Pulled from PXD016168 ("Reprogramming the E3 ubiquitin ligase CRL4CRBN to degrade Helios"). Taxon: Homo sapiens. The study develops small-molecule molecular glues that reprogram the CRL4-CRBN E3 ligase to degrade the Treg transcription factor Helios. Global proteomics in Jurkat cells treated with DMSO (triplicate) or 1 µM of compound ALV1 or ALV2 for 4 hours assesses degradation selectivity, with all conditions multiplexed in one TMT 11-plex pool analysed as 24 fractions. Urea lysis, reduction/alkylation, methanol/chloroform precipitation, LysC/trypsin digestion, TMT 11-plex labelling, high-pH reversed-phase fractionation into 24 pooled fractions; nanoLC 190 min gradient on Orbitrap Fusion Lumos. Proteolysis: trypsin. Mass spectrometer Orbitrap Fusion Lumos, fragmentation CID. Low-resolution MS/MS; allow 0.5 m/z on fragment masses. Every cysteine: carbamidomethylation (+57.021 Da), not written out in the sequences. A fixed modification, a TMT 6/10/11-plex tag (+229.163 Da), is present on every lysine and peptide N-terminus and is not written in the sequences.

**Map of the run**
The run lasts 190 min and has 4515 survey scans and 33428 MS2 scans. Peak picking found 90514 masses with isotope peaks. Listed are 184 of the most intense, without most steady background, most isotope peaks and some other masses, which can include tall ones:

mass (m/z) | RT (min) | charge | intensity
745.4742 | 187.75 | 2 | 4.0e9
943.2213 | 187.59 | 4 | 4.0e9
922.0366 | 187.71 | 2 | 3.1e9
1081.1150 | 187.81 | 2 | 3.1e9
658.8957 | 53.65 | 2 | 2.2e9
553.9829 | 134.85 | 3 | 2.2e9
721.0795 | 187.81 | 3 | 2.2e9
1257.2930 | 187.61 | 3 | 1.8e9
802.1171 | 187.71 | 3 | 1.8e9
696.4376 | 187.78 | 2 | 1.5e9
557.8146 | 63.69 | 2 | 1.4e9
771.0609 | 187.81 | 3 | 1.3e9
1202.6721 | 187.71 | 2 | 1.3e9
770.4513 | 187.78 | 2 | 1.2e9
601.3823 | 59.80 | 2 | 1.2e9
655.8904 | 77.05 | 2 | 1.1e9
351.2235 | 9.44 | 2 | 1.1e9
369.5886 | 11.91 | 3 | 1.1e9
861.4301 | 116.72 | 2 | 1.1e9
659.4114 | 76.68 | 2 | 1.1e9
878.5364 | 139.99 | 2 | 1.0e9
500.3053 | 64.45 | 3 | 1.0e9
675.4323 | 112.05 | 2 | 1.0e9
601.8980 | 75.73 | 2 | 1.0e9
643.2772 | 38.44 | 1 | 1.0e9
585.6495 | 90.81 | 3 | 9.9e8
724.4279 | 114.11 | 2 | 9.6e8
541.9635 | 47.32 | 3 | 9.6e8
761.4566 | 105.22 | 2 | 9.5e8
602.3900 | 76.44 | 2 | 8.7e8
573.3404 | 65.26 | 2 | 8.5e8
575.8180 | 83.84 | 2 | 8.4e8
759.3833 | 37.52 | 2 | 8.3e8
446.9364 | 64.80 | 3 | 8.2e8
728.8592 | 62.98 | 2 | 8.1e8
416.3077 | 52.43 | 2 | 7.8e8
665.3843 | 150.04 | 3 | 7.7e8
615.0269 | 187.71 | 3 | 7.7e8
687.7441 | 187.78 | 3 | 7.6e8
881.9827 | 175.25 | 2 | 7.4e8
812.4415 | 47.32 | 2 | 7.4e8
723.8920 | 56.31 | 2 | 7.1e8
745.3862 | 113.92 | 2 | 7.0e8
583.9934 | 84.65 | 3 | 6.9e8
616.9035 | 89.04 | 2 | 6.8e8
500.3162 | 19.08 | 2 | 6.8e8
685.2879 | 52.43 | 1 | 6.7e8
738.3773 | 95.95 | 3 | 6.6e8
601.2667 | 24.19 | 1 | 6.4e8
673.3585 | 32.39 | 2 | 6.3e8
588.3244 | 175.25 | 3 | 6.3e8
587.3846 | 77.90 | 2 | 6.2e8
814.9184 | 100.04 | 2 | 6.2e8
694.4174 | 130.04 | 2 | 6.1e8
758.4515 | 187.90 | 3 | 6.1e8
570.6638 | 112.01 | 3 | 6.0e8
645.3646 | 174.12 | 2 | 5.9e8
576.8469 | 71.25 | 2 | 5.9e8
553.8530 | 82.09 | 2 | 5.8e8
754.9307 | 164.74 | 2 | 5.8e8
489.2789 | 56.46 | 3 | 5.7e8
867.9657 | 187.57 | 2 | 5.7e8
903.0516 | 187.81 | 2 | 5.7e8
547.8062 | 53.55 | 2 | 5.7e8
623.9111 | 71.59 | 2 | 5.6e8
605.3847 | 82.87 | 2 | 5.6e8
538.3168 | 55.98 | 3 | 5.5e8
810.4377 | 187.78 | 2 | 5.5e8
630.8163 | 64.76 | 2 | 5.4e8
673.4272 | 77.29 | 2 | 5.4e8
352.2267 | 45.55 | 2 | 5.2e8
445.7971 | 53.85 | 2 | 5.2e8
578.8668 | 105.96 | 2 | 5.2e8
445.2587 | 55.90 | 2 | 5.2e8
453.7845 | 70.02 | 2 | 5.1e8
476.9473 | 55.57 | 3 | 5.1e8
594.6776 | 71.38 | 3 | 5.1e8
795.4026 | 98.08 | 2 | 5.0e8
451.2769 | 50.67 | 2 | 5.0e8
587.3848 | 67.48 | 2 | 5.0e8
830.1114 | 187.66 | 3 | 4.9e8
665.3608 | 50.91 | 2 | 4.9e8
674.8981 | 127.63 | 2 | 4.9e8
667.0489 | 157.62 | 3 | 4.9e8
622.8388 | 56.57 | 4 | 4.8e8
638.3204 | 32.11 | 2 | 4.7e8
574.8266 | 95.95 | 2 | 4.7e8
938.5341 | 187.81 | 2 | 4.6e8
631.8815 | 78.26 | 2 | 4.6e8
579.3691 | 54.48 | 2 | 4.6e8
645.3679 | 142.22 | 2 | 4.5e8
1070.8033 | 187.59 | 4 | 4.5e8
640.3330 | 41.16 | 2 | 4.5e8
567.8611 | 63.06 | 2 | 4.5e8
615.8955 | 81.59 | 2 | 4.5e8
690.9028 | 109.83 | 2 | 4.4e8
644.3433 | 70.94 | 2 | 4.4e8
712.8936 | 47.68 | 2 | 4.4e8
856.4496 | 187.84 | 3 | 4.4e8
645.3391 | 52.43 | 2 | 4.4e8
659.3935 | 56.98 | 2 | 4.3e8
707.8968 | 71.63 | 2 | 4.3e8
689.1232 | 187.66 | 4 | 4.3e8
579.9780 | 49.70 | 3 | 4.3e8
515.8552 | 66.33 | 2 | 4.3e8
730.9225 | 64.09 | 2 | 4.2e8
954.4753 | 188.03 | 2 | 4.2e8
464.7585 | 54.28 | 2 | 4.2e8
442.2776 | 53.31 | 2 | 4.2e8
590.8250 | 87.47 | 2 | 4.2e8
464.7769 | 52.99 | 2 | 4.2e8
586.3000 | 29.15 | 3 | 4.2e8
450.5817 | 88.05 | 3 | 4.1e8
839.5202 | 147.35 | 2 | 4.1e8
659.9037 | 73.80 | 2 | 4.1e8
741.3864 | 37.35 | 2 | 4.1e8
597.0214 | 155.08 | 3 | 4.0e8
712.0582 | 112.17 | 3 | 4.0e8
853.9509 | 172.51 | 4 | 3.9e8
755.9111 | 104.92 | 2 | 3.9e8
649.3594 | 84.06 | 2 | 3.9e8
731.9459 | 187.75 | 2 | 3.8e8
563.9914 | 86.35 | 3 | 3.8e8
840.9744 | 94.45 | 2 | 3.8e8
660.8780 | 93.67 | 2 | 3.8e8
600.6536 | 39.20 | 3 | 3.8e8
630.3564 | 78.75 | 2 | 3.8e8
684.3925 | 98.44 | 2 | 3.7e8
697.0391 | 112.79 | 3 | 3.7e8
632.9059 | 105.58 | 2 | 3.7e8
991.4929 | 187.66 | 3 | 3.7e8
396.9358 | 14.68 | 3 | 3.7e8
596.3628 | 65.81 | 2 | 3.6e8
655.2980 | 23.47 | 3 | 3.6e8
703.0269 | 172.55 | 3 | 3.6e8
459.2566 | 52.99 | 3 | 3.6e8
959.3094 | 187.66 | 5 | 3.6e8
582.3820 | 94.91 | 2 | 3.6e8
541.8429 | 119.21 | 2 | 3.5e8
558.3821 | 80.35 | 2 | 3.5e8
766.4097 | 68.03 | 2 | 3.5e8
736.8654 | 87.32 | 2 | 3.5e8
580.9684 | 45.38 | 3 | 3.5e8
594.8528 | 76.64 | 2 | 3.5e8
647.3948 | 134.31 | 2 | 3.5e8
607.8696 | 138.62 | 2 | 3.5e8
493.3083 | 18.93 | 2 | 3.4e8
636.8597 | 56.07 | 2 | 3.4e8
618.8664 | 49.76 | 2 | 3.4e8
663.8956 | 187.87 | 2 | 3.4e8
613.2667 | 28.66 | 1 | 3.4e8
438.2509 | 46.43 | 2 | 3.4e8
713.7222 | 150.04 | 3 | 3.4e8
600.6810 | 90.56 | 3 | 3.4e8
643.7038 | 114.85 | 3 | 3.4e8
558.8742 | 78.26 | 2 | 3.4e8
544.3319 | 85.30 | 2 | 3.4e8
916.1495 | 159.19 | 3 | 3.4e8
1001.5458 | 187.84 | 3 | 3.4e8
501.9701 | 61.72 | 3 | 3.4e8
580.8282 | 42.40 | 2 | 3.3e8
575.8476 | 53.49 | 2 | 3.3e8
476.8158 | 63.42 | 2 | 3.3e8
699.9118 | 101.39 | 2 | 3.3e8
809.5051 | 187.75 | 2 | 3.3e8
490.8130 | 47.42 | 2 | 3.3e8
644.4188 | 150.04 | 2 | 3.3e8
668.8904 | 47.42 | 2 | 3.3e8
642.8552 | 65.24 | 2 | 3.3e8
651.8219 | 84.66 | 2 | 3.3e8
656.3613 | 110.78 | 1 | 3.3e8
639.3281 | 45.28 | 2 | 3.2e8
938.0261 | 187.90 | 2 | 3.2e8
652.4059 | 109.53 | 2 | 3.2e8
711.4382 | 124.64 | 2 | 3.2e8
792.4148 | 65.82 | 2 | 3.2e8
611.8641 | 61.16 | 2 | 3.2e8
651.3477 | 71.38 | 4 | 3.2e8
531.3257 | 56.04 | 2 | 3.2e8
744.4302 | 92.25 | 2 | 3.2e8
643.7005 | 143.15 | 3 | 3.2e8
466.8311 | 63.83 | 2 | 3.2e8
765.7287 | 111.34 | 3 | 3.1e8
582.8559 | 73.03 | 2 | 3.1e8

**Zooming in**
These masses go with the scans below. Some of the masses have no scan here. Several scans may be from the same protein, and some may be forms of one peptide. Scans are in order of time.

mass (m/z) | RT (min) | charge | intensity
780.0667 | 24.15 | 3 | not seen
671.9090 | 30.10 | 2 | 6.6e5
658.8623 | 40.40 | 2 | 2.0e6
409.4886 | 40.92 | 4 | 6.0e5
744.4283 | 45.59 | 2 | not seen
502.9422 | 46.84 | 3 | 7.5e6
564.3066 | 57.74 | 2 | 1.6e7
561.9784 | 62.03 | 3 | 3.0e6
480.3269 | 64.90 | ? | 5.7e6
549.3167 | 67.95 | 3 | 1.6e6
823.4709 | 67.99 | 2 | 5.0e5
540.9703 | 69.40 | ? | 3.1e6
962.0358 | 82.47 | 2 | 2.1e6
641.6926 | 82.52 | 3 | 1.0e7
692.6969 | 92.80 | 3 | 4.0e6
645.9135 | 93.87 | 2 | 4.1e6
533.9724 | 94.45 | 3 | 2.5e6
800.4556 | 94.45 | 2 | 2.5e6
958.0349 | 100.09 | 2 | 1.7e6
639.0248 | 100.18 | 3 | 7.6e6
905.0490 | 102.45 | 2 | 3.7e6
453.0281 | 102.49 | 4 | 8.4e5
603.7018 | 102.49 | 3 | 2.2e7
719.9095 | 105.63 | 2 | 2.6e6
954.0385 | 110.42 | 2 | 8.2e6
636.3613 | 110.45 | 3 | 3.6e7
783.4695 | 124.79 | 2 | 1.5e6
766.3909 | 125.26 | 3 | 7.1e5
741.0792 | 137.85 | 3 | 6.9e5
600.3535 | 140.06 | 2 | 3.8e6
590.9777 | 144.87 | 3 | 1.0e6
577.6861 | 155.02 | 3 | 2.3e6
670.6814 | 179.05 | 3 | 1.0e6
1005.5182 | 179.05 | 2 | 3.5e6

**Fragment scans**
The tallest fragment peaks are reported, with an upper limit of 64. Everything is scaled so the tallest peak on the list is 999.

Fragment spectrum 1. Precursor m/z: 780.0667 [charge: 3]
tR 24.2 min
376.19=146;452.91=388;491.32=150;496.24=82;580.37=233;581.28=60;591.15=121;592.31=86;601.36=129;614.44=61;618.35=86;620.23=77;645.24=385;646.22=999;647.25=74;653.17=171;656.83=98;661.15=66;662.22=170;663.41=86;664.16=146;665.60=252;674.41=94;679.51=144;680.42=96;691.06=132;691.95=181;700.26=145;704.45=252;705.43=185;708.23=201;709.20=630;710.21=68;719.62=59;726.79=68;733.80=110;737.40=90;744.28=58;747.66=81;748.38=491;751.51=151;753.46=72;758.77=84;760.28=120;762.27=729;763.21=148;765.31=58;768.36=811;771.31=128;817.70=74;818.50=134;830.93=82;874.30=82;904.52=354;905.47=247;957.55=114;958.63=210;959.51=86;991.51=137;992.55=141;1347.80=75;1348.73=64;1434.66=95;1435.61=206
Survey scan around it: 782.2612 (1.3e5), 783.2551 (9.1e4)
Sequence: TN[Deamidated]ATSPGVNSSTSPQSTDK (confidence 75%); else TNATSPGVN[Deamidated]SSTSPQSTDK (confidence 5%)
Localization is not certain.
Source protein: SLIT-ROBO Rho GTPase-activating protein 2 (SRGAP2, O75044)
Ions assigned for the first candidate: [(376.19, "y1"), (452.91, "y6^2"), (491.32, "y2"), (496.24, "y7^2"), (580.37, "b10^2"), (601.36, "b4-17"), (618.35, "b4"), (665.60, "b12-18^2"), (674.41, "b12^2"), (679.51, "y4"), (691.06, "y11^2"), (709.20, "b13-18^2"), (817.70, "y14^2"), (904.52, "y6"), (905.47, "y6+i"), (958.63, "b8"), (959.51, "b8+i"), (991.51, "y7"), (1347.80, "b12"), (1348.73, "b12+i"), (1434.66, "b13")]

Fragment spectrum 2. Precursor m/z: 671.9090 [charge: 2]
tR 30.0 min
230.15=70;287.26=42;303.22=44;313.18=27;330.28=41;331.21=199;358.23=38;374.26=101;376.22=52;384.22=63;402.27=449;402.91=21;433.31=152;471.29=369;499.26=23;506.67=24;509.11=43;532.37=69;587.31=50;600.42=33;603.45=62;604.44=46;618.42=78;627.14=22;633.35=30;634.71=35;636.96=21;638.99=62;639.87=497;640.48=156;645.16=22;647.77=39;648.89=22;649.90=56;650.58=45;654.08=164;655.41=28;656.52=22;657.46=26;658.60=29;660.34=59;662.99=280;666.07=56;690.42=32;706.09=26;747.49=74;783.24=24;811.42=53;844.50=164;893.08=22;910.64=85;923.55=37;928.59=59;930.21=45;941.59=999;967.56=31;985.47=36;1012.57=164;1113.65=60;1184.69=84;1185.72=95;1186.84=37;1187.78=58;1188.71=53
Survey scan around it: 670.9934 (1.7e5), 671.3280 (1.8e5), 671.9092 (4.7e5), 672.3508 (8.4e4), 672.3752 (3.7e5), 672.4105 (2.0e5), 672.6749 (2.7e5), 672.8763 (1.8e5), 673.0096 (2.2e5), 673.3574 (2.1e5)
Sequence: TAPPGSAVGK (confidence 99%)
Source protein: Death-inducer obliterator 1 (DIDO1, Q9BTC0)
Ions assigned: [(303.22, "a1"), (331.21, "b1"), (358.23, "y1-18"), (374.26, "a2"), (376.22, "y1"), (384.22, "b2-18"), (402.27, "b2"), (433.31, "y2"), (471.29, "a3"), (499.26, "b3"), (532.37, "y3"), (603.45, "y4"), (662.99, "precursor-18^2"), (690.42, "y5"), (747.49, "y6"), (811.42, "b7"), (844.50, "y7"), (910.64, "b8"), (923.55, "y8-18"), (941.59, "y8"), (967.56, "b9"), (1012.57, "y9")]

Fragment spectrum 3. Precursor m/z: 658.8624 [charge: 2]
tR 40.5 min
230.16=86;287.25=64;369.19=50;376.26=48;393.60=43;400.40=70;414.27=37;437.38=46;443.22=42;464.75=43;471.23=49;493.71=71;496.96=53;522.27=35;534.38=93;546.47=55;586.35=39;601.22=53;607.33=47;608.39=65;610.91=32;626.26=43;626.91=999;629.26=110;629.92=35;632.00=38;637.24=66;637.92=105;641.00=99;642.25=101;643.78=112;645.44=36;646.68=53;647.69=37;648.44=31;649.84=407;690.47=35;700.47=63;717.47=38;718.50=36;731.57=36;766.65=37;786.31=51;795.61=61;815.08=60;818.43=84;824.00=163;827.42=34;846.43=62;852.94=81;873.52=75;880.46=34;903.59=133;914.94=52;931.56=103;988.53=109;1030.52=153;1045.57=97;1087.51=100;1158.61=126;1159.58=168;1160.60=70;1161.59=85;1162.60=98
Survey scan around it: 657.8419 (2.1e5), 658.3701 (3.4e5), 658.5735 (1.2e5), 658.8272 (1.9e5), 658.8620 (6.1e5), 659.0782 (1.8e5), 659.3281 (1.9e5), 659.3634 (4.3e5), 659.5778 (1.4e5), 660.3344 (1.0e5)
Sequence: GPSPSYLGGPR (confidence 99%)
Source protein: Death-inducer obliterator 1 (DIDO1, Q9BTC0)
Ions assigned: [(287.25, "b1"), (369.19, "y4-17"), (443.22, "a3"), (471.23, "b3"), (645.44, "y6-17"), (649.84, "precursor-18^2"), (818.43, "b6"), (846.43, "y8"), (931.56, "b7"), (988.53, "b8"), (1030.52, "y10"), (1045.57, "b9")]

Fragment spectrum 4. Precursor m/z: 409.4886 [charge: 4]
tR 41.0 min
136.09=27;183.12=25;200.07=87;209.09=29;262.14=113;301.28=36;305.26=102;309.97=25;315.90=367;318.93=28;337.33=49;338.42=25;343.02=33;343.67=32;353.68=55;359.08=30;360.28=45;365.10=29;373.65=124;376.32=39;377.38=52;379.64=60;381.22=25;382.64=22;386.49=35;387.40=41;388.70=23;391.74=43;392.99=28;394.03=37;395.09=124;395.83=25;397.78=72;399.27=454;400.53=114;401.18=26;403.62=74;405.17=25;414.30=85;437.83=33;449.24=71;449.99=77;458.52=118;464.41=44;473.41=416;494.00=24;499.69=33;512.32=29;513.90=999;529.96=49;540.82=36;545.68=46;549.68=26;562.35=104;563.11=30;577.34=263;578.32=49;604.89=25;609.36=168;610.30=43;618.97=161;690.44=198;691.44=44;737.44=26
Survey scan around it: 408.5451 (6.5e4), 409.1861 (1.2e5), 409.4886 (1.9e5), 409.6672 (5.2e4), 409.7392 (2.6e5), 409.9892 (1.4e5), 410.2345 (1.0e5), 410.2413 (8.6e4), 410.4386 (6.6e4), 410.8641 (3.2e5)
Sequence: ALYIHAQPLHSR (confidence 99%)
Source protein: Caspase recruitment domain-containing protein 19 (CARD19, Q96LW7)
Ions assigned: [(136.09, "immonium Y"), (200.07, "y3^2"), (262.14, "y2"), (301.28, "b1"), (305.26, "y5^2"), (315.90, "y8^3"), (381.22, "y3-18"), (399.27, "y3"), (414.30, "b2"), (473.41, "y8^2"), (512.32, "y4"), (513.90, "b7^2"), (562.35, "b8^2"), (577.34, "b3"), (578.32, "b3+i"), (609.36, "y5"), (610.30, "y5+i"), (618.97, "b9^2"), (690.44, "b4"), (691.44, "b4+i"), (737.44, "y6")]

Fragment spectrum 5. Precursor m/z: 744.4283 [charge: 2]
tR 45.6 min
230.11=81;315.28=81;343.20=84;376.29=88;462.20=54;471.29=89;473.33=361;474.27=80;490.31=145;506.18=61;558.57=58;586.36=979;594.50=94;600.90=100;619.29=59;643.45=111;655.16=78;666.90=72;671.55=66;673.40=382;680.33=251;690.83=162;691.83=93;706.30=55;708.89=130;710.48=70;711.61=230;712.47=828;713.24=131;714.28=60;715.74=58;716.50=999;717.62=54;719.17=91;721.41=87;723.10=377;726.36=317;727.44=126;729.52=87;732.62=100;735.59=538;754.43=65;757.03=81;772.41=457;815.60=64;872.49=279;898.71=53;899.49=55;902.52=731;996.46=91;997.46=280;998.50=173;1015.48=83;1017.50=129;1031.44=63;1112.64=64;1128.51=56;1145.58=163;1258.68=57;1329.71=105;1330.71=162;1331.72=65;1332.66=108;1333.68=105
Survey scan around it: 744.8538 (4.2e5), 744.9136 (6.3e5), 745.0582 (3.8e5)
Sequence: LQDSVPENK (confidence 99%)
Source protein: Proliferation marker protein Ki-67 (MKI67, P46013)
Ions assigned: [(315.28, "a1"), (343.20, "b1"), (376.29, "y1"), (471.29, "b2"), (473.33, "y2-17"), (474.27, "y2-17+i"), (490.31, "y2"), (586.36, "b3"), (619.29, "y3"), (673.40, "b4"), (716.50, "y4"), (717.62, "y4+i"), (735.59, "precursor-18^2"), (754.43, "b5-18"), (772.41, "b5"), (815.60, "y5"), (902.52, "y6"), (1017.50, "y7"), (1112.64, "b8"), (1128.51, "y8-17"), (1145.58, "y8")]

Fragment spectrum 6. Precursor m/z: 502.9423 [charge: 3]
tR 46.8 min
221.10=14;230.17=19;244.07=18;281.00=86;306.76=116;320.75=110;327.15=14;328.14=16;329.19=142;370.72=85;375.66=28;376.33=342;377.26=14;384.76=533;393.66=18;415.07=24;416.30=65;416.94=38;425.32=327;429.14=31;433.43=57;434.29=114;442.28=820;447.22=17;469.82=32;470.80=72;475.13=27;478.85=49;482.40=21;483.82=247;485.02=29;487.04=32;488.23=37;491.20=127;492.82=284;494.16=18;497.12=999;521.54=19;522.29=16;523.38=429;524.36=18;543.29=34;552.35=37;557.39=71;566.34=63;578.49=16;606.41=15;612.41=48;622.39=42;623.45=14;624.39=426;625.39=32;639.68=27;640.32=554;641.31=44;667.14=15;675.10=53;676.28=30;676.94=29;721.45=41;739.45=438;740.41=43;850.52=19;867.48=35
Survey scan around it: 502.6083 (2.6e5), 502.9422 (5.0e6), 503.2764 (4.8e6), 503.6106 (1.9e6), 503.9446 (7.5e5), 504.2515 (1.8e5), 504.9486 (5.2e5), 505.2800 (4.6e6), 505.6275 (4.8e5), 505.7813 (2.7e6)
Sequence: WSHQDTFK (confidence 99%)
Source protein: DNA polymerase kappa (POLK, Q9UBT6)
Ions assigned: [(320.75, "b3^2"), (376.33, "y1"), (377.26, "y1+i"), (384.76, "b4^2"), (416.30, "b1"), (434.29, "y5^2"), (442.28, "b5^2"), (483.82, "b6-18^2"), (492.82, "b6^2"), (497.12, "precursor-18^3"), (523.38, "y2"), (524.36, "y2+i"), (566.34, "b7^2"), (612.41, "a3"), (622.39, "b3-18"), (623.45, "b3-18+i"), (624.39, "y3"), (625.39, "y3+i"), (640.32, "b3"), (641.31, "b3+i"), (721.45, "y4-18"), (739.45, "y4"), (740.41, "y4+i"), (867.48, "y5")]

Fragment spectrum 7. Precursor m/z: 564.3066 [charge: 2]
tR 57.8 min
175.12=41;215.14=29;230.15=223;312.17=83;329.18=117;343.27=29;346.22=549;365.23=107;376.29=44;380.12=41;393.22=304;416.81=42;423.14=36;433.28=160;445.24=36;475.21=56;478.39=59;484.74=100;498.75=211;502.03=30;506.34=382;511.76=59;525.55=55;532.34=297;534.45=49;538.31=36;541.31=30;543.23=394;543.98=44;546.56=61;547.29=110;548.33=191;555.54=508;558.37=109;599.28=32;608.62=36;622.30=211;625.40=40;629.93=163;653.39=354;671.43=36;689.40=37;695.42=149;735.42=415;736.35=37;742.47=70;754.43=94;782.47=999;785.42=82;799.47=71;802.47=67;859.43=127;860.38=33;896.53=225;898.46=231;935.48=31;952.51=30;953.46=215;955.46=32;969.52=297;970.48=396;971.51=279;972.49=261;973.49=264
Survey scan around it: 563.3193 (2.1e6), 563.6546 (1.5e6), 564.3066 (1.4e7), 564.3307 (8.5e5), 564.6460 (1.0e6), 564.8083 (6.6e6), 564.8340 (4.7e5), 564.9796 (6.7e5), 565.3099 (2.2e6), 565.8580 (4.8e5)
Sequence: YLFENGR (confidence 99%)
Source protein: Zinc finger MYM-type protein 4 (ZMYM4, Q5VZL5) (or a close relative)
Ions assigned: [(175.12, "y1"), (215.14, "y2-17"), (329.18, "y3-17"), (346.22, "y3"), (365.23, "a1"), (393.22, "b1"), (475.21, "y4"), (478.39, "a2"), (506.34, "b2"), (555.54, "precursor-18^2"), (622.30, "y5"), (625.40, "a3"), (653.39, "b3"), (735.42, "y6"), (736.35, "y6+i"), (754.43, "a4"), (782.47, "b4"), (896.53, "b5"), (935.48, "b6-18"), (953.46, "b6")]

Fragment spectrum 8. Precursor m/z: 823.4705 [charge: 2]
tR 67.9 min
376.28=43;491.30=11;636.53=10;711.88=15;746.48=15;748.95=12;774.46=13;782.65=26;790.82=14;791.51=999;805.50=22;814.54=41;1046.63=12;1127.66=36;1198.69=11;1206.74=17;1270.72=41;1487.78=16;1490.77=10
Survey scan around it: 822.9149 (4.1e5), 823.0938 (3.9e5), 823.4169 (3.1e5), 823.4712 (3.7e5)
Sequence: AM[Oxidation]APQQGLLDK (confidence 90%)
Source protein: Zinc finger MYM-type protein 4 (ZMYM4, Q5VZL5)
Ions assigned: [(376.28, "y1"), (814.54, "precursor-18^2"), (1270.72, "b10")]

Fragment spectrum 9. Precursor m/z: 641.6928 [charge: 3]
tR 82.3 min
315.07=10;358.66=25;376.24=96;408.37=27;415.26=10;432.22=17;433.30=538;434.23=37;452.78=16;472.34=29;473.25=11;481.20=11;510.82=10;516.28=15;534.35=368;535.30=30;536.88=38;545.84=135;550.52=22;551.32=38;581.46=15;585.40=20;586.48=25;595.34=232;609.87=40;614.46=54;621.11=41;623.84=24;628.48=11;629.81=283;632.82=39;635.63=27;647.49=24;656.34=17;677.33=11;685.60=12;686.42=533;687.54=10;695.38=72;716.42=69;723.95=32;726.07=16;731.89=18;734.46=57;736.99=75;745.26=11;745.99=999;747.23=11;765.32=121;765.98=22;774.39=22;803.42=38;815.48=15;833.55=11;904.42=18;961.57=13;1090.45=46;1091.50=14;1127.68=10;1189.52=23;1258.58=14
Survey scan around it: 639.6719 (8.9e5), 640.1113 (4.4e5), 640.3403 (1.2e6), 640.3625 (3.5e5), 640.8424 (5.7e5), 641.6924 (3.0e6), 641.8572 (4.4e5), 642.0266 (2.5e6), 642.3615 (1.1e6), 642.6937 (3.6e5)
Sequence: QNLAM[Oxidation]TGEVSLTGK (confidence 99%)
Source protein: Lon protease homolog, mitochondrial (LONP1, P36776)
Ions assigned: [(376.24, "y1"), (433.30, "y2"), (434.23, "y2+i"), (534.35, "y3"), (535.30, "y3+i"), (536.88, "b8-18^2"), (545.84, "b8^2"), (586.48, "b9-18^2"), (595.34, "b9^2"), (629.81, "b10-18^2"), (647.49, "y4"), (686.42, "b11-18^2"), (695.38, "b11^2"), (716.42, "y5-18"), (734.46, "y5"), (736.99, "b12-18^2"), (745.99, "b12^2"), (765.32, "b13-18^2"), (803.42, "b5"), (1090.45, "b8"), (1091.50, "b8+i"), (1189.52, "b9")]

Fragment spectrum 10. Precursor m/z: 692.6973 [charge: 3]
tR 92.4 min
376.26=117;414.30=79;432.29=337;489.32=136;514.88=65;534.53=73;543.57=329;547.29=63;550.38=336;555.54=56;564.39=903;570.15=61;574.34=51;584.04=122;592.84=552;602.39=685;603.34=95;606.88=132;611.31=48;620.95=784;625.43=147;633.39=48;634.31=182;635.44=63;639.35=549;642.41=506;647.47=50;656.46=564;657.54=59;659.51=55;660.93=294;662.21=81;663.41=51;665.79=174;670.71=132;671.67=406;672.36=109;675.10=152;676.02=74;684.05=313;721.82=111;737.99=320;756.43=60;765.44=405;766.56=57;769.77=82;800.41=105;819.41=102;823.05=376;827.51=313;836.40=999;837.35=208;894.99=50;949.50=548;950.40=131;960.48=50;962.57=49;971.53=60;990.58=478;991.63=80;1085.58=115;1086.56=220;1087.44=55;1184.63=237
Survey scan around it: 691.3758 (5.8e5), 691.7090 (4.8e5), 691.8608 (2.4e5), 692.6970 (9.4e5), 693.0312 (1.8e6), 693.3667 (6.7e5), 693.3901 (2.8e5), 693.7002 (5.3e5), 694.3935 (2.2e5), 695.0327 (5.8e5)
Sequence: TSAIPQYHLAMSDGSIR (confidence 99%)
Source protein: Zinc finger MYM-type protein 4 (ZMYM4, Q5VZL5)
Ions assigned: [(432.29, "y4"), (489.32, "b3"), (543.57, "y10^2"), (547.29, "y5"), (564.39, "b8^2"), (602.39, "b4"), (603.34, "b4+i"), (620.95, "b9^2"), (625.43, "y11^2"), (634.31, "y6"), (635.44, "y6+i"), (647.47, "b10-18^2"), (656.46, "b10^2"), (721.82, "b11^2"), (737.99, "y13^2"), (756.43, "b12-18^2"), (765.44, "y7 or b12^2"), (819.41, "y8-17"), (823.05, "b13^2"), (827.51, "b6"), (836.40, "y8"), (837.35, "y8+i"), (894.99, "b15^2"), (949.50, "y9"), (950.40, "y9+i"), (962.57, "a7"), (990.58, "b7"), (991.63, "b7+i"), (1086.56, "y10"), (1087.44, "y10+i")]

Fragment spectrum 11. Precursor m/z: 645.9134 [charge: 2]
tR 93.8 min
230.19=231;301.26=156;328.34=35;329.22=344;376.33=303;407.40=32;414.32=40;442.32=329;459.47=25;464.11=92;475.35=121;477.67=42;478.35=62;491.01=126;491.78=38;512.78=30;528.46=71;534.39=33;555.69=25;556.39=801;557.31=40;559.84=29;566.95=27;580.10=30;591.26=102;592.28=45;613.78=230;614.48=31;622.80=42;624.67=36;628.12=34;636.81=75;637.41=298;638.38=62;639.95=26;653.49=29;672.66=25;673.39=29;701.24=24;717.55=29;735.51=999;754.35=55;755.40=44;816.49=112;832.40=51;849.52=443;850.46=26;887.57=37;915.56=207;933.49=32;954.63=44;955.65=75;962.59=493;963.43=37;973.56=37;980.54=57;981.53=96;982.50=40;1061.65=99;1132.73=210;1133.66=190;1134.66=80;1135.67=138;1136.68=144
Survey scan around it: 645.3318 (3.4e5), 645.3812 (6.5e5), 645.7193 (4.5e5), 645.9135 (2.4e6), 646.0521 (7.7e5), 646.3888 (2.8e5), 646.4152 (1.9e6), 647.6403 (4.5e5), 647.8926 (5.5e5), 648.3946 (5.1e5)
Sequence: VLNPYVK (confidence 99%)
Source protein: ATP synthase peripheral stalk subunit OSCP, mitochondrial (ATP5PO, P48047)
Ions assigned: [(301.26, "a1"), (329.22, "b1"), (376.33, "y1"), (414.32, "a2"), (442.32, "b2"), (475.35, "y2"), (528.46, "a3"), (556.39, "b3"), (557.31, "b3+i"), (638.38, "y3"), (653.49, "b4"), (735.51, "y4"), (816.49, "b5"), (832.40, "y5-17"), (849.52, "y5"), (850.46, "y5+i"), (887.57, "a6"), (915.56, "b6"), (962.59, "y6"), (963.43, "y6+i")]

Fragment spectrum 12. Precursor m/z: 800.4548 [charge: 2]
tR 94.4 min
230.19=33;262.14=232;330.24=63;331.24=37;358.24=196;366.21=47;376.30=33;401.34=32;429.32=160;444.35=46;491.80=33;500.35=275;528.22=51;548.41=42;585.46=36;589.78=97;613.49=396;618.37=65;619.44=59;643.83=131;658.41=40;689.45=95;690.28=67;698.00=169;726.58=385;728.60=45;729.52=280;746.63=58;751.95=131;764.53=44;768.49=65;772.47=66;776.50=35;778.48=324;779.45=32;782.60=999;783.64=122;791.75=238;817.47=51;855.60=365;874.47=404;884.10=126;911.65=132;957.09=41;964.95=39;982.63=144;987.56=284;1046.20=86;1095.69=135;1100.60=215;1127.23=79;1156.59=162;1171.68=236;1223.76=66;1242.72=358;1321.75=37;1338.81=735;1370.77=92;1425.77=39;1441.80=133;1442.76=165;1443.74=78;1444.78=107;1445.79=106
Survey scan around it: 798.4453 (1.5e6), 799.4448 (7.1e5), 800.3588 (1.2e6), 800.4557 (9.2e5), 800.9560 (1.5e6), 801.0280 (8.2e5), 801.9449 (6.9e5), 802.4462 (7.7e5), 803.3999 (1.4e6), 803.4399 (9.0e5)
Sequence: QAALLGQALQDSR (confidence 99%)
Source protein: Thioredoxin reductase 1, cytoplasmic (TXNRD1, Q16881)
Ions assigned: [(262.14, "y2"), (330.24, "a1"), (358.24, "b1"), (401.34, "a2"), (429.32, "b2"), (500.35, "b3"), (585.46, "a4"), (613.49, "b4"), (618.37, "y5"), (689.45, "y6"), (726.58, "b5"), (791.75, "precursor-18^2"), (817.47, "y7"), (874.47, "y8"), (911.65, "b7"), (982.63, "b8"), (987.56, "y9"), (1095.69, "b9"), (1100.60, "y10"), (1171.68, "y11"), (1223.76, "b10"), (1242.72, "y12"), (1321.75, "b11-17"), (1338.81, "b11"), (1425.77, "b12")]

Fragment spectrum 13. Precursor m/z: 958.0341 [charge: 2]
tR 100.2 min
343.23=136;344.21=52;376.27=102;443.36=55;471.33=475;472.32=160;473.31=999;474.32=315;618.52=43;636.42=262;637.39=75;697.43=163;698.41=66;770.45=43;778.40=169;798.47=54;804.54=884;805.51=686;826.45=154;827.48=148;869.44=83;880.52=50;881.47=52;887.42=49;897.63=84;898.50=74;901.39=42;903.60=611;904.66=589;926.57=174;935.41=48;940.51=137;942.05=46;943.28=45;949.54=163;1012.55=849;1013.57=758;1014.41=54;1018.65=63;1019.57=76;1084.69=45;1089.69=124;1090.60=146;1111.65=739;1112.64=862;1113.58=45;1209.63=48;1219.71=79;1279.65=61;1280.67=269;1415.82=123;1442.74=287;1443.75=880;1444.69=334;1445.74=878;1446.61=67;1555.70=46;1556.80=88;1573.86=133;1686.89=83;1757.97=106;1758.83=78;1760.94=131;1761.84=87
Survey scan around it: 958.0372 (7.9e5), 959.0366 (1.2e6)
Sequence: LQPEEADVPAYPK (confidence 99%)
Source protein: Death-inducer obliterator 1 (DIDO1, Q9BTC0)
Ions assigned: [(343.23, "b1"), (376.27, "y1"), (443.36, "a2"), (471.33, "b2"), (472.32, "b2+i"), (473.31, "y2"), (474.32, "y2+i"), (618.52, "y3-18"), (636.42, "y3"), (637.39, "y3+i"), (697.43, "b4"), (698.41, "b4+i"), (798.47, "a5"), (804.54, "y5"), (826.45, "b5"), (869.44, "a6"), (880.52, "b6-17"), (897.63, "b6"), (903.60, "y6"), (1012.55, "b7"), (1018.65, "y7"), (1089.69, "y8"), (1111.65, "b8"), (1279.65, "b10"), (1442.74, "b11")]

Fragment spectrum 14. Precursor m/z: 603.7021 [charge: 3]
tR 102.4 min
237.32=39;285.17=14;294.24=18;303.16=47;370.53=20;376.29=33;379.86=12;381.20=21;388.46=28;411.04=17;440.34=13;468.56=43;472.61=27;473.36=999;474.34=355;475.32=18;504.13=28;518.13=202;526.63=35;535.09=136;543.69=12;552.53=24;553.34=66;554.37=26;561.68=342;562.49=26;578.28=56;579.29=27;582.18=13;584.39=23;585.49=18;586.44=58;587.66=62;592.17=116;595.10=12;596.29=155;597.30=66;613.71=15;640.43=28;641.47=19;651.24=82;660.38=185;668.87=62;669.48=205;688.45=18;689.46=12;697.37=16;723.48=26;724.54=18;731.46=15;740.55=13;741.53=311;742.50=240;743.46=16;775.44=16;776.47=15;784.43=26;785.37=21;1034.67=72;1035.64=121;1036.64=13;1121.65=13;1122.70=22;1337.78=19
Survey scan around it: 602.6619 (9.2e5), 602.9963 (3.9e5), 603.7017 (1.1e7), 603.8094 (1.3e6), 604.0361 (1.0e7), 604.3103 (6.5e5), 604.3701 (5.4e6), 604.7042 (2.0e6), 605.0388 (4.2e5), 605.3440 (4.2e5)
Sequence: PLISTPPVSSQPK (confidence 99%)
Source protein: WW domain-containing adapter protein with coiled-coil (WAC, Q9BTA9)
Ions assigned: [(237.32, "y2^2"), (376.29, "y1"), (388.46, "y5^2"), (440.34, "b2"), (468.56, "b7^2"), (473.36, "y2"), (474.34, "y2+i"), (518.13, "b8^2"), (535.09, "y8^2"), (552.53, "b9-18^2"), (553.34, "b3"), (554.37, "b3+i"), (561.68, "b9^2"), (584.39, "y3-17"), (596.29, "b10-18^2 or b10-17^2"), (640.43, "b4"), (660.38, "b11-18^2 or b11-17^2"), (668.87, "b11^2"), (723.48, "b5-18"), (741.53, "b5"), (1034.67, "b8"), (1121.65, "b9")]

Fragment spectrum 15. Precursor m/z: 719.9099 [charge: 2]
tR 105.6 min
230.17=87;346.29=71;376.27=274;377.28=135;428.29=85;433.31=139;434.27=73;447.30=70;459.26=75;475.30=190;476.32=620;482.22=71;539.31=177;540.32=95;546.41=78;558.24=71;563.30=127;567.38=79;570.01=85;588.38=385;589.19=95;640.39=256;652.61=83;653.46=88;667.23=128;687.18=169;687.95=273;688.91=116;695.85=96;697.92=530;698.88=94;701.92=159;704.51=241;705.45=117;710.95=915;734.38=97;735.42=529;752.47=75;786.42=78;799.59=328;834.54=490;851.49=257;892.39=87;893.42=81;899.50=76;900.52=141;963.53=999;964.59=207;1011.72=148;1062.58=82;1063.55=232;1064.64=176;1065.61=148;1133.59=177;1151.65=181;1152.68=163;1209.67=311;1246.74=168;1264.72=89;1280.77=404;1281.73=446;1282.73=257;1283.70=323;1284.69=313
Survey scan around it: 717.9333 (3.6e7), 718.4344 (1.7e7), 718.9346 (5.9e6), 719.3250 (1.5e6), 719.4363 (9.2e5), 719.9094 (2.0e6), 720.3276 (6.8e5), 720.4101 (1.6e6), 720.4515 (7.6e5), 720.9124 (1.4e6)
Sequence: GSTLFVETSLR (confidence 99%)
Source protein: Lon protease homolog, mitochondrial (LONP1, P36776)
Ions assigned: [(346.29, "a2"), (447.30, "a3"), (459.26, "y4-17"), (475.30, "b3"), (476.32, "y4"), (588.38, "b4"), (589.19, "b4+i"), (704.51, "y6"), (705.45, "y6+i"), (710.95, "precursor-18^2"), (735.42, "b5"), (834.54, "b6"), (851.49, "y7"), (963.53, "b7"), (964.59, "y8"), (1064.64, "b8"), (1065.61, "y9"), (1133.59, "b9-18"), (1151.65, "b9"), (1152.68, "y10"), (1246.74, "b10-18"), (1264.72, "b10")]

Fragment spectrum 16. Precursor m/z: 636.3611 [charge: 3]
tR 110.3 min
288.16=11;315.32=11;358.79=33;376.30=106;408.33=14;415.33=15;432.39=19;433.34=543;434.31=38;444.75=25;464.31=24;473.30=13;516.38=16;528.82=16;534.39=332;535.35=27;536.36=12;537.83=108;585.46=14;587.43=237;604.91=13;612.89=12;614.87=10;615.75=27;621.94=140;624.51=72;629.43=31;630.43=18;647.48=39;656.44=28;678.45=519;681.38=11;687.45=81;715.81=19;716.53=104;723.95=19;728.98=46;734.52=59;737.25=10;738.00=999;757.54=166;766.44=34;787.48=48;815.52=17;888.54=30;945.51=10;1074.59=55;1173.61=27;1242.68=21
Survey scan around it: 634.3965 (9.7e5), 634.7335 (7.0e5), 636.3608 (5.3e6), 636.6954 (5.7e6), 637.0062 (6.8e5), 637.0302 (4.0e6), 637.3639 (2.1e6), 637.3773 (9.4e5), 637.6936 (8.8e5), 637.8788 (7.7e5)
Relative to scan 9, this peptide measures about 16.00 Da lighter. Recurring here: that scan's y1, y2, y3, y4 and y5. Moved by the same mass, divided by the ion's charge: that scan's b5 to 787.48, b8 to 1074.59, b8^2 to 537.83, b9 to 1173.61, b9^2 to 587.43.
Sequence: QNLAMTGEVSLTGK (confidence 99%)
Source protein: Lon protease homolog, mitochondrial (LONP1, P36776)
Ions assigned: [(376.30, "y1"), (433.34, "y2"), (434.31, "y2+i"), (444.75, "b6^2"), (464.31, "b7-18^2"), (534.39, "y3"), (535.35, "y3+i"), (537.83, "b8^2"), (587.43, "b9^2"), (621.94, "b10-18^2"), (629.43, "y4-18"), (647.48, "y4"), (656.44, "b4"), (678.45, "b11-18^2"), (687.45, "b11^2"), (716.53, "y5-18"), (728.98, "b12-18^2"), (734.52, "y5"), (738.00, "b12^2"), (757.54, "b13-18^2"), (787.48, "b5"), (888.54, "b6"), (945.51, "b7"), (1074.59, "b8"), (1173.61, "b9"), (1242.68, "b10-18")]

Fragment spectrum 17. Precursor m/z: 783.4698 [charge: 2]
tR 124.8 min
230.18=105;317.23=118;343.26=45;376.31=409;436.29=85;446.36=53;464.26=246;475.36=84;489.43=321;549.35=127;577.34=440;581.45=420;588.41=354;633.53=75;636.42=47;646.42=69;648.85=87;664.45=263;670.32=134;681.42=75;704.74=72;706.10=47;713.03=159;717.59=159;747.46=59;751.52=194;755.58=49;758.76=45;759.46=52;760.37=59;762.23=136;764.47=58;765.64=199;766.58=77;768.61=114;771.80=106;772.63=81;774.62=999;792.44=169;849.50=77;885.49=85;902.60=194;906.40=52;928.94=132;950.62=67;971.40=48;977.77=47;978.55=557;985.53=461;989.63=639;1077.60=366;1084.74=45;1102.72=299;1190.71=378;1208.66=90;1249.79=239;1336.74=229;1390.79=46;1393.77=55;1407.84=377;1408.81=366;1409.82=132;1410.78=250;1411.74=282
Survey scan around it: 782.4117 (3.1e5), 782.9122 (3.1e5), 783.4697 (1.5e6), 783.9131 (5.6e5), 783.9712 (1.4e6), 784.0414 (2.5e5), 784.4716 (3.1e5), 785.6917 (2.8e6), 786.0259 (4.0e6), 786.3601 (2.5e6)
Sequence: SFLSQGQ[Deamidated]VLK (confidence 99%)
Source protein: ATP synthase peripheral stalk subunit OSCP, mitochondrial (ATP5PO, P48047)
Ions assigned: [(317.23, "b1"), (376.31, "y1"), (436.29, "a2"), (446.36, "b2-18"), (464.26, "b2"), (489.43, "y2"), (549.35, "a3"), (577.34, "b3"), (588.41, "y3"), (636.42, "a4"), (646.42, "b4-18"), (664.45, "b4"), (717.59, "y4"), (764.47, "a5"), (792.44, "b5"), (849.50, "b6"), (885.49, "y6-17"), (902.60, "y6"), (950.62, "a7"), (978.55, "b7"), (989.63, "y7"), (1077.60, "b8"), (1084.74, "y8-18"), (1102.72, "y8"), (1190.71, "b9"), (1249.79, "y9")]

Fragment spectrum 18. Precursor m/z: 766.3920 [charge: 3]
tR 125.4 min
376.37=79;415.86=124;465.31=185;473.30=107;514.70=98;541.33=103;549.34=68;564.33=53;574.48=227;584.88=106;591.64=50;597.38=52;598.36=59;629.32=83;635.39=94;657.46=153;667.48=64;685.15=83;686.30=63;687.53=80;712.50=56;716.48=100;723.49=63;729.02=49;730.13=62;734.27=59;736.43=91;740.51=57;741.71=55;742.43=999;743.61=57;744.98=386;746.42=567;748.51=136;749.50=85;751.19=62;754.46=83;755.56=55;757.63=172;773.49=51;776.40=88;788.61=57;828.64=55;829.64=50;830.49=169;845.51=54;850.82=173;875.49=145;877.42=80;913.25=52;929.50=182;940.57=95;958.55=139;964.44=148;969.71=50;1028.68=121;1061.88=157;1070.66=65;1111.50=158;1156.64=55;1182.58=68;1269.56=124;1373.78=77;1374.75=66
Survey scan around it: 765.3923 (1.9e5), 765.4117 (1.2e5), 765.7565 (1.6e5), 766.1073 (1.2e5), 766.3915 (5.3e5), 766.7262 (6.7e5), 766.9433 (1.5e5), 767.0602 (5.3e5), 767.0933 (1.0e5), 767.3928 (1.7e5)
Sequence: LSNTQGVVSAFSTM[Oxidation]MSVHR (confidence 85%); else LSNTQGVVSAFSTMM[Oxidation]SVHR (confidence 15%)
Localization is not certain.
Source protein: ATP synthase peripheral stalk subunit OSCP, mitochondrial (ATP5PO, P48047)
Ions assigned for the first candidate: [(415.86, "b6^2"), (465.31, "b7^2"), (549.34, "b9-18^2"), (584.88, "b10-18^2"), (629.32, "y5"), (635.39, "y11^2"), (667.48, "b11^2"), (685.15, "y12^2"), (734.27, "y13^2"), (773.49, "b5"), (776.40, "y6"), (830.49, "b6"), (929.50, "b7"), (964.44, "y8"), (1028.68, "b8"), (1061.88, "b18^2"), (1111.50, "y9"), (1182.58, "y10"), (1269.56, "y11")]

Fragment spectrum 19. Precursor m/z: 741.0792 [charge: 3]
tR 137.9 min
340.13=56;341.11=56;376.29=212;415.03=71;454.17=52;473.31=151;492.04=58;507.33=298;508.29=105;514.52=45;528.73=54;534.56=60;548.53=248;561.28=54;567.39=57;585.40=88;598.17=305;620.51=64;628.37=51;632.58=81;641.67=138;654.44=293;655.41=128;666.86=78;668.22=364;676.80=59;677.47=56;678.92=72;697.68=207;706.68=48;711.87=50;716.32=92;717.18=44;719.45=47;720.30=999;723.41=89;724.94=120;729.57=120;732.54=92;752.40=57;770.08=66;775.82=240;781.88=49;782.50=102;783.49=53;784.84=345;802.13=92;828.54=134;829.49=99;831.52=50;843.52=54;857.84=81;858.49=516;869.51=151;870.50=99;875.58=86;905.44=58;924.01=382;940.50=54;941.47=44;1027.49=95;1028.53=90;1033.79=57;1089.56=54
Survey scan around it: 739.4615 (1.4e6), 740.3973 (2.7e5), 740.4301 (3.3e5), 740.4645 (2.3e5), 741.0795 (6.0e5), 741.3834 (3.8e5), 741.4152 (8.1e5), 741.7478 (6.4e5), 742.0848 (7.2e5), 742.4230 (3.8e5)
Sequence: GAHVYAPGIVSASQFMK (confidence 99%)
Source protein: tRNA (cytosine(72)-C(5))-methyltransferase NSUN6 (NSUN6, Q8TEA1)
Ions assigned: [(376.29, "y1"), (492.04, "b8^2"), (507.33, "y2"), (508.29, "y2+i"), (548.53, "b9^2"), (598.17, "b10^2"), (620.51, "y9^2"), (632.58, "b11-18^2"), (641.67, "b11^2"), (654.44, "y3"), (655.41, "y3+i"), (697.68, "y11^2"), (720.30, "b13^2"), (782.50, "y4"), (783.49, "y4+i"), (784.84, "b14^2"), (828.54, "b6"), (857.84, "b15^2"), (869.51, "y5"), (870.50, "y5+i"), (940.50, "y6"), (1027.49, "y7")]

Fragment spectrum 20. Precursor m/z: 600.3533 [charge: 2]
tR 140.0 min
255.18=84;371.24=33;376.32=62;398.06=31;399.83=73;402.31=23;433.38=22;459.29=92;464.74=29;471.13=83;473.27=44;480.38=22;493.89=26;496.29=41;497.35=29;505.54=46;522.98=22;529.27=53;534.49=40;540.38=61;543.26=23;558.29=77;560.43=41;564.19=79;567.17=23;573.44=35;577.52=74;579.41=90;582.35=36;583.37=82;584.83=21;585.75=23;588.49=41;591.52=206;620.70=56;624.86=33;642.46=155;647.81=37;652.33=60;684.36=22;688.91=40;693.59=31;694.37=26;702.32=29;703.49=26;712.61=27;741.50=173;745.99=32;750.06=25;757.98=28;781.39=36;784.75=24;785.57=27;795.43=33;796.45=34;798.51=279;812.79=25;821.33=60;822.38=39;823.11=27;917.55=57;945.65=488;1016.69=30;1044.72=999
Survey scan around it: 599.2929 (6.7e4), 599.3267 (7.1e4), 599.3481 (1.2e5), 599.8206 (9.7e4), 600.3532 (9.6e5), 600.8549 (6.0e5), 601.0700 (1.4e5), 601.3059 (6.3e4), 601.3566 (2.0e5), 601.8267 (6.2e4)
Sequence: EGLIVGFVH (confidence 99%)
Source protein: Vacuolar protein sorting-associated protein 51 homolog (VPS51, Q9UID3)
Ions assigned: [(255.18, "y2"), (402.31, "y3"), (459.29, "y4"), (529.27, "b3"), (558.29, "y5"), (591.52, "precursor-18^2"), (642.46, "b4"), (741.50, "b5"), (798.51, "b6"), (917.55, "a7"), (945.65, "b7"), (1016.69, "a8"), (1044.72, "b8")]

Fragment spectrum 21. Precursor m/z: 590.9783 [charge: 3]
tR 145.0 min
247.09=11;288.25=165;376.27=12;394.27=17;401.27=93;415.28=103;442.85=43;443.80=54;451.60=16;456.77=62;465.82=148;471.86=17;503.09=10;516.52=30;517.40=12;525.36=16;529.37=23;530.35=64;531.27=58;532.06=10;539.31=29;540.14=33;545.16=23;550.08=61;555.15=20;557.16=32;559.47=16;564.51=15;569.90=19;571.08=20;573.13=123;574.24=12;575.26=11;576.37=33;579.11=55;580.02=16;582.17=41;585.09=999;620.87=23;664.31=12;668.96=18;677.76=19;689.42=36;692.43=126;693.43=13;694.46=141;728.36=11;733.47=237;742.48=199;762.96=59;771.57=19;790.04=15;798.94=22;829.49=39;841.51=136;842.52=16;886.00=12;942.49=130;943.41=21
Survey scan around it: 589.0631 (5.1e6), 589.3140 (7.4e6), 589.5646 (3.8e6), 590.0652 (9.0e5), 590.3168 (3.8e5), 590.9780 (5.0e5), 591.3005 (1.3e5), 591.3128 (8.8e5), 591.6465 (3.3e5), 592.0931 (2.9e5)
Sequence: IWYHTFYNELR (confidence 99%)
Source protein: Beta-actin-like protein 2 (ACTBL2, Q562R1)
Ions assigned: [(288.25, "y2"), (415.28, "b4^2 or y9^3"), (456.77, "b5-18^2"), (465.82, "b5^2"), (529.37, "b2"), (530.35, "b6-18^2"), (539.31, "b6^2"), (585.09, "precursor-18^3"), (620.87, "b7^2"), (692.43, "b3"), (693.43, "b3+i"), (694.46, "y5"), (733.47, "b9-18^2"), (742.48, "b9^2"), (798.94, "b10^2"), (829.49, "b4"), (841.51, "y6"), (842.52, "y6+i"), (942.49, "y7"), (943.41, "y7+i")]

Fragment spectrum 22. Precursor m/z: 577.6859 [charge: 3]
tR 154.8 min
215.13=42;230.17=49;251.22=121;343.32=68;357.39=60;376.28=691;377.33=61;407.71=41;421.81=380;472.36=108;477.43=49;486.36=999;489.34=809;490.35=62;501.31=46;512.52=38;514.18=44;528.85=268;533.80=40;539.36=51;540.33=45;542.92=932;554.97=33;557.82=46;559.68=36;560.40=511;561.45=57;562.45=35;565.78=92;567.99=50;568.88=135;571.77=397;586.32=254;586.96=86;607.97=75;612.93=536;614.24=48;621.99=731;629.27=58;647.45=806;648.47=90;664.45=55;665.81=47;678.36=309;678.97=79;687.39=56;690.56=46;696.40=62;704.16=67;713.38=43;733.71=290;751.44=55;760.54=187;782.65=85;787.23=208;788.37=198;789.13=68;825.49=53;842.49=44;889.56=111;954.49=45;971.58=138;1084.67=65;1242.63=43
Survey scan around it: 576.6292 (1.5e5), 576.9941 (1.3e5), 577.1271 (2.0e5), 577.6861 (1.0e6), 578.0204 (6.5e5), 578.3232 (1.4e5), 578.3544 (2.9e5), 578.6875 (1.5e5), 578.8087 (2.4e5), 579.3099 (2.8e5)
Sequence: RDIVEELSALK (confidence 99%)
Source protein: Proliferation marker protein Ki-67 (MKI67, P46013)
Ions assigned: [(251.22, "b2^2"), (357.39, "b4^2"), (376.28, "y1"), (377.33, "y1+i"), (421.81, "b5^2"), (472.36, "y2-17"), (486.36, "b6^2"), (489.34, "y2"), (490.35, "y2+i"), (501.31, "b2"), (533.80, "b7-18^2"), (542.92, "b7^2"), (560.40, "y3"), (561.45, "y3+i"), (571.77, "precursor-18^3"), (586.32, "b8^2 or a3"), (612.93, "b9-18^2"), (621.99, "b9^2"), (647.45, "y4"), (648.47, "y4+i"), (678.36, "b10^2"), (696.40, "b4-17"), (713.38, "b4"), (760.54, "y5"), (825.49, "b5-17"), (842.49, "b5"), (889.56, "y6"), (954.49, "b6-17"), (971.58, "b6"), (1084.67, "b7"), (1242.63, "b9")]

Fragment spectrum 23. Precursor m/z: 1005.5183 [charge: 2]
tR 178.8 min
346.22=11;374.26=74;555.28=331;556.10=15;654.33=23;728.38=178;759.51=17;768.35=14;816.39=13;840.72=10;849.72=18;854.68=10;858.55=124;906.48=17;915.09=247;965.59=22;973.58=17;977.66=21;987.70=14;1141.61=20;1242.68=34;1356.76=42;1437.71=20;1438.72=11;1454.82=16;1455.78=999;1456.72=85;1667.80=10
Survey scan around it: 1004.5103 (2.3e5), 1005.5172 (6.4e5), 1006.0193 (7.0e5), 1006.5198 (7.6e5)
Sequence: IPVTDEEQTNVPYIY (confidence 90%)
Source protein: Thioredoxin reductase 1, cytoplasmic (TXNRD1, Q16881)
Ions assigned: [(555.28, "y4"), (556.10, "y4+i"), (654.33, "y5"), (768.35, "y6"), (1141.61, "b8"), (1242.68, "b9"), (1356.76, "b10"), (1437.71, "b11-18"), (1455.78, "b11"), (1456.72, "b11+i")]

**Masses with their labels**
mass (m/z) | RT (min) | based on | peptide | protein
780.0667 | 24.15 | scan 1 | TN[Deamidated]ATSPGVNSSTSPQSTDK (site uncertain) | SRGAP2
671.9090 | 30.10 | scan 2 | TAPPGSAVGK | DIDO1
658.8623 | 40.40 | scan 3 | GPSPSYLGGPR | DIDO1
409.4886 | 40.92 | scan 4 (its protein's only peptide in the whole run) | ALYIHAQPLHSR | CARD19 (rests on one peptide)
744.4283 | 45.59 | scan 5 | LQDSVPENK | MKI67
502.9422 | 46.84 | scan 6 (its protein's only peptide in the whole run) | WSHQDTFK | POLK (rests on one peptide)
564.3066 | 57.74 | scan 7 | YLFENGR | ZMYM4 (or a close relative)
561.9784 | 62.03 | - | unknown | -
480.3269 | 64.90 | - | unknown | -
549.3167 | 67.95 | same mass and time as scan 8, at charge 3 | AM[Oxidation]APQQGLLDK | ZMYM4
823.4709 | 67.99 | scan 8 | AM[Oxidation]APQQGLLDK | ZMYM4
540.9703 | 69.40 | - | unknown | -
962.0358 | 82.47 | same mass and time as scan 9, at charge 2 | QNLAM[Oxidation]TGEVSLTGK | LONP1
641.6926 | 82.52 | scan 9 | QNLAM[Oxidation]TGEVSLTGK | LONP1
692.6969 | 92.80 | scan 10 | TSAIPQYHLAMSDGSIR | ZMYM4
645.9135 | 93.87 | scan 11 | VLNPYVK | ATP5PO
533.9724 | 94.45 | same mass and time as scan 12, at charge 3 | QAALLGQALQDSR | TXNRD1
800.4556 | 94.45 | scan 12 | QAALLGQALQDSR | TXNRD1
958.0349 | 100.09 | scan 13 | LQPEEADVPAYPK | DIDO1
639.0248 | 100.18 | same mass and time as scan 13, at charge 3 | LQPEEADVPAYPK | DIDO1
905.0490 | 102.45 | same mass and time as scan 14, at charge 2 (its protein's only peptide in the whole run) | PLISTPPVSSQPK | WAC (rests on one peptide)
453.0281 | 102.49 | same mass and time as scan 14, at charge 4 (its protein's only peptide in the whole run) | PLISTPPVSSQPK | WAC (rests on one peptide)
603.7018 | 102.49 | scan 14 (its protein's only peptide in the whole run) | PLISTPPVSSQPK | WAC (rests on one peptide)
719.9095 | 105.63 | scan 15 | GSTLFVETSLR | LONP1
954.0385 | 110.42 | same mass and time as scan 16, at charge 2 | QNLAMTGEVSLTGK | LONP1
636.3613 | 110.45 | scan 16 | QNLAMTGEVSLTGK | LONP1
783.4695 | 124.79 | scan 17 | SFLSQGQ[Deamidated]VLK | ATP5PO
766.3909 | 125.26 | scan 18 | LSNTQGVVSAFSTM[Oxidation]MSVHR (site uncertain) | ATP5PO
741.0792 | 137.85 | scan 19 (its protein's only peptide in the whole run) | GAHVYAPGIVSASQFMK | NSUN6 (rests on one peptide)
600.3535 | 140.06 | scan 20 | EGLIVGFVH | VPS51
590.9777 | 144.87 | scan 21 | IWYHTFYNELR | ACTBL2
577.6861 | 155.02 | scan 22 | RDIVEELSALK | MKI67
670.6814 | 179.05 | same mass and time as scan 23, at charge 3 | IPVTDEEQTNVPYIY | TXNRD1
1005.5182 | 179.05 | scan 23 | IPVTDEEQTNVPYIY | TXNRD1

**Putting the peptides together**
- Scans 2, 3 and 13: 3 peptides of Death-inducer obliterator 1 (DIDO1, Q9BTC0). These scans cover residues 550-559, 1218-1230 and 1825-1835 of its 2240 residues.
- Scans 5 and 22: 2 peptides of Proliferation marker protein Ki-67 (MKI67, P46013). These scans cover residues 2128-2138 and 3079-3087 of its 3256 residues.
- Scans 7, 8 and 10: 3 peptides of Zinc finger MYM-type protein 4 (ZMYM4, Q5VZL5). These scans cover residues 261-271, 584-600 and 1317-1323 of its 1548 residues. 1 of the peptides could also come from a close relative.
- Scans 9, 15 and 16: 2 peptides of Lon protease homolog, mitochondrial (LONP1, P36776). These scans cover residues 775-785 and 875-888 of its 959 residues.
- Scans 11, 17 and 18: 3 peptides of ATP synthase peripheral stalk subunit OSCP, mitochondrial (ATP5PO, P48047). These scans cover residues 78-84, 118-136 and 163-172 of its 213 residues.
- Scans 12 and 23: 2 peptides of Thioredoxin reductase 1, cytoplasmic (TXNRD1, Q16881). These scans cover residues 222-234 and 466-480 of its 649 residues.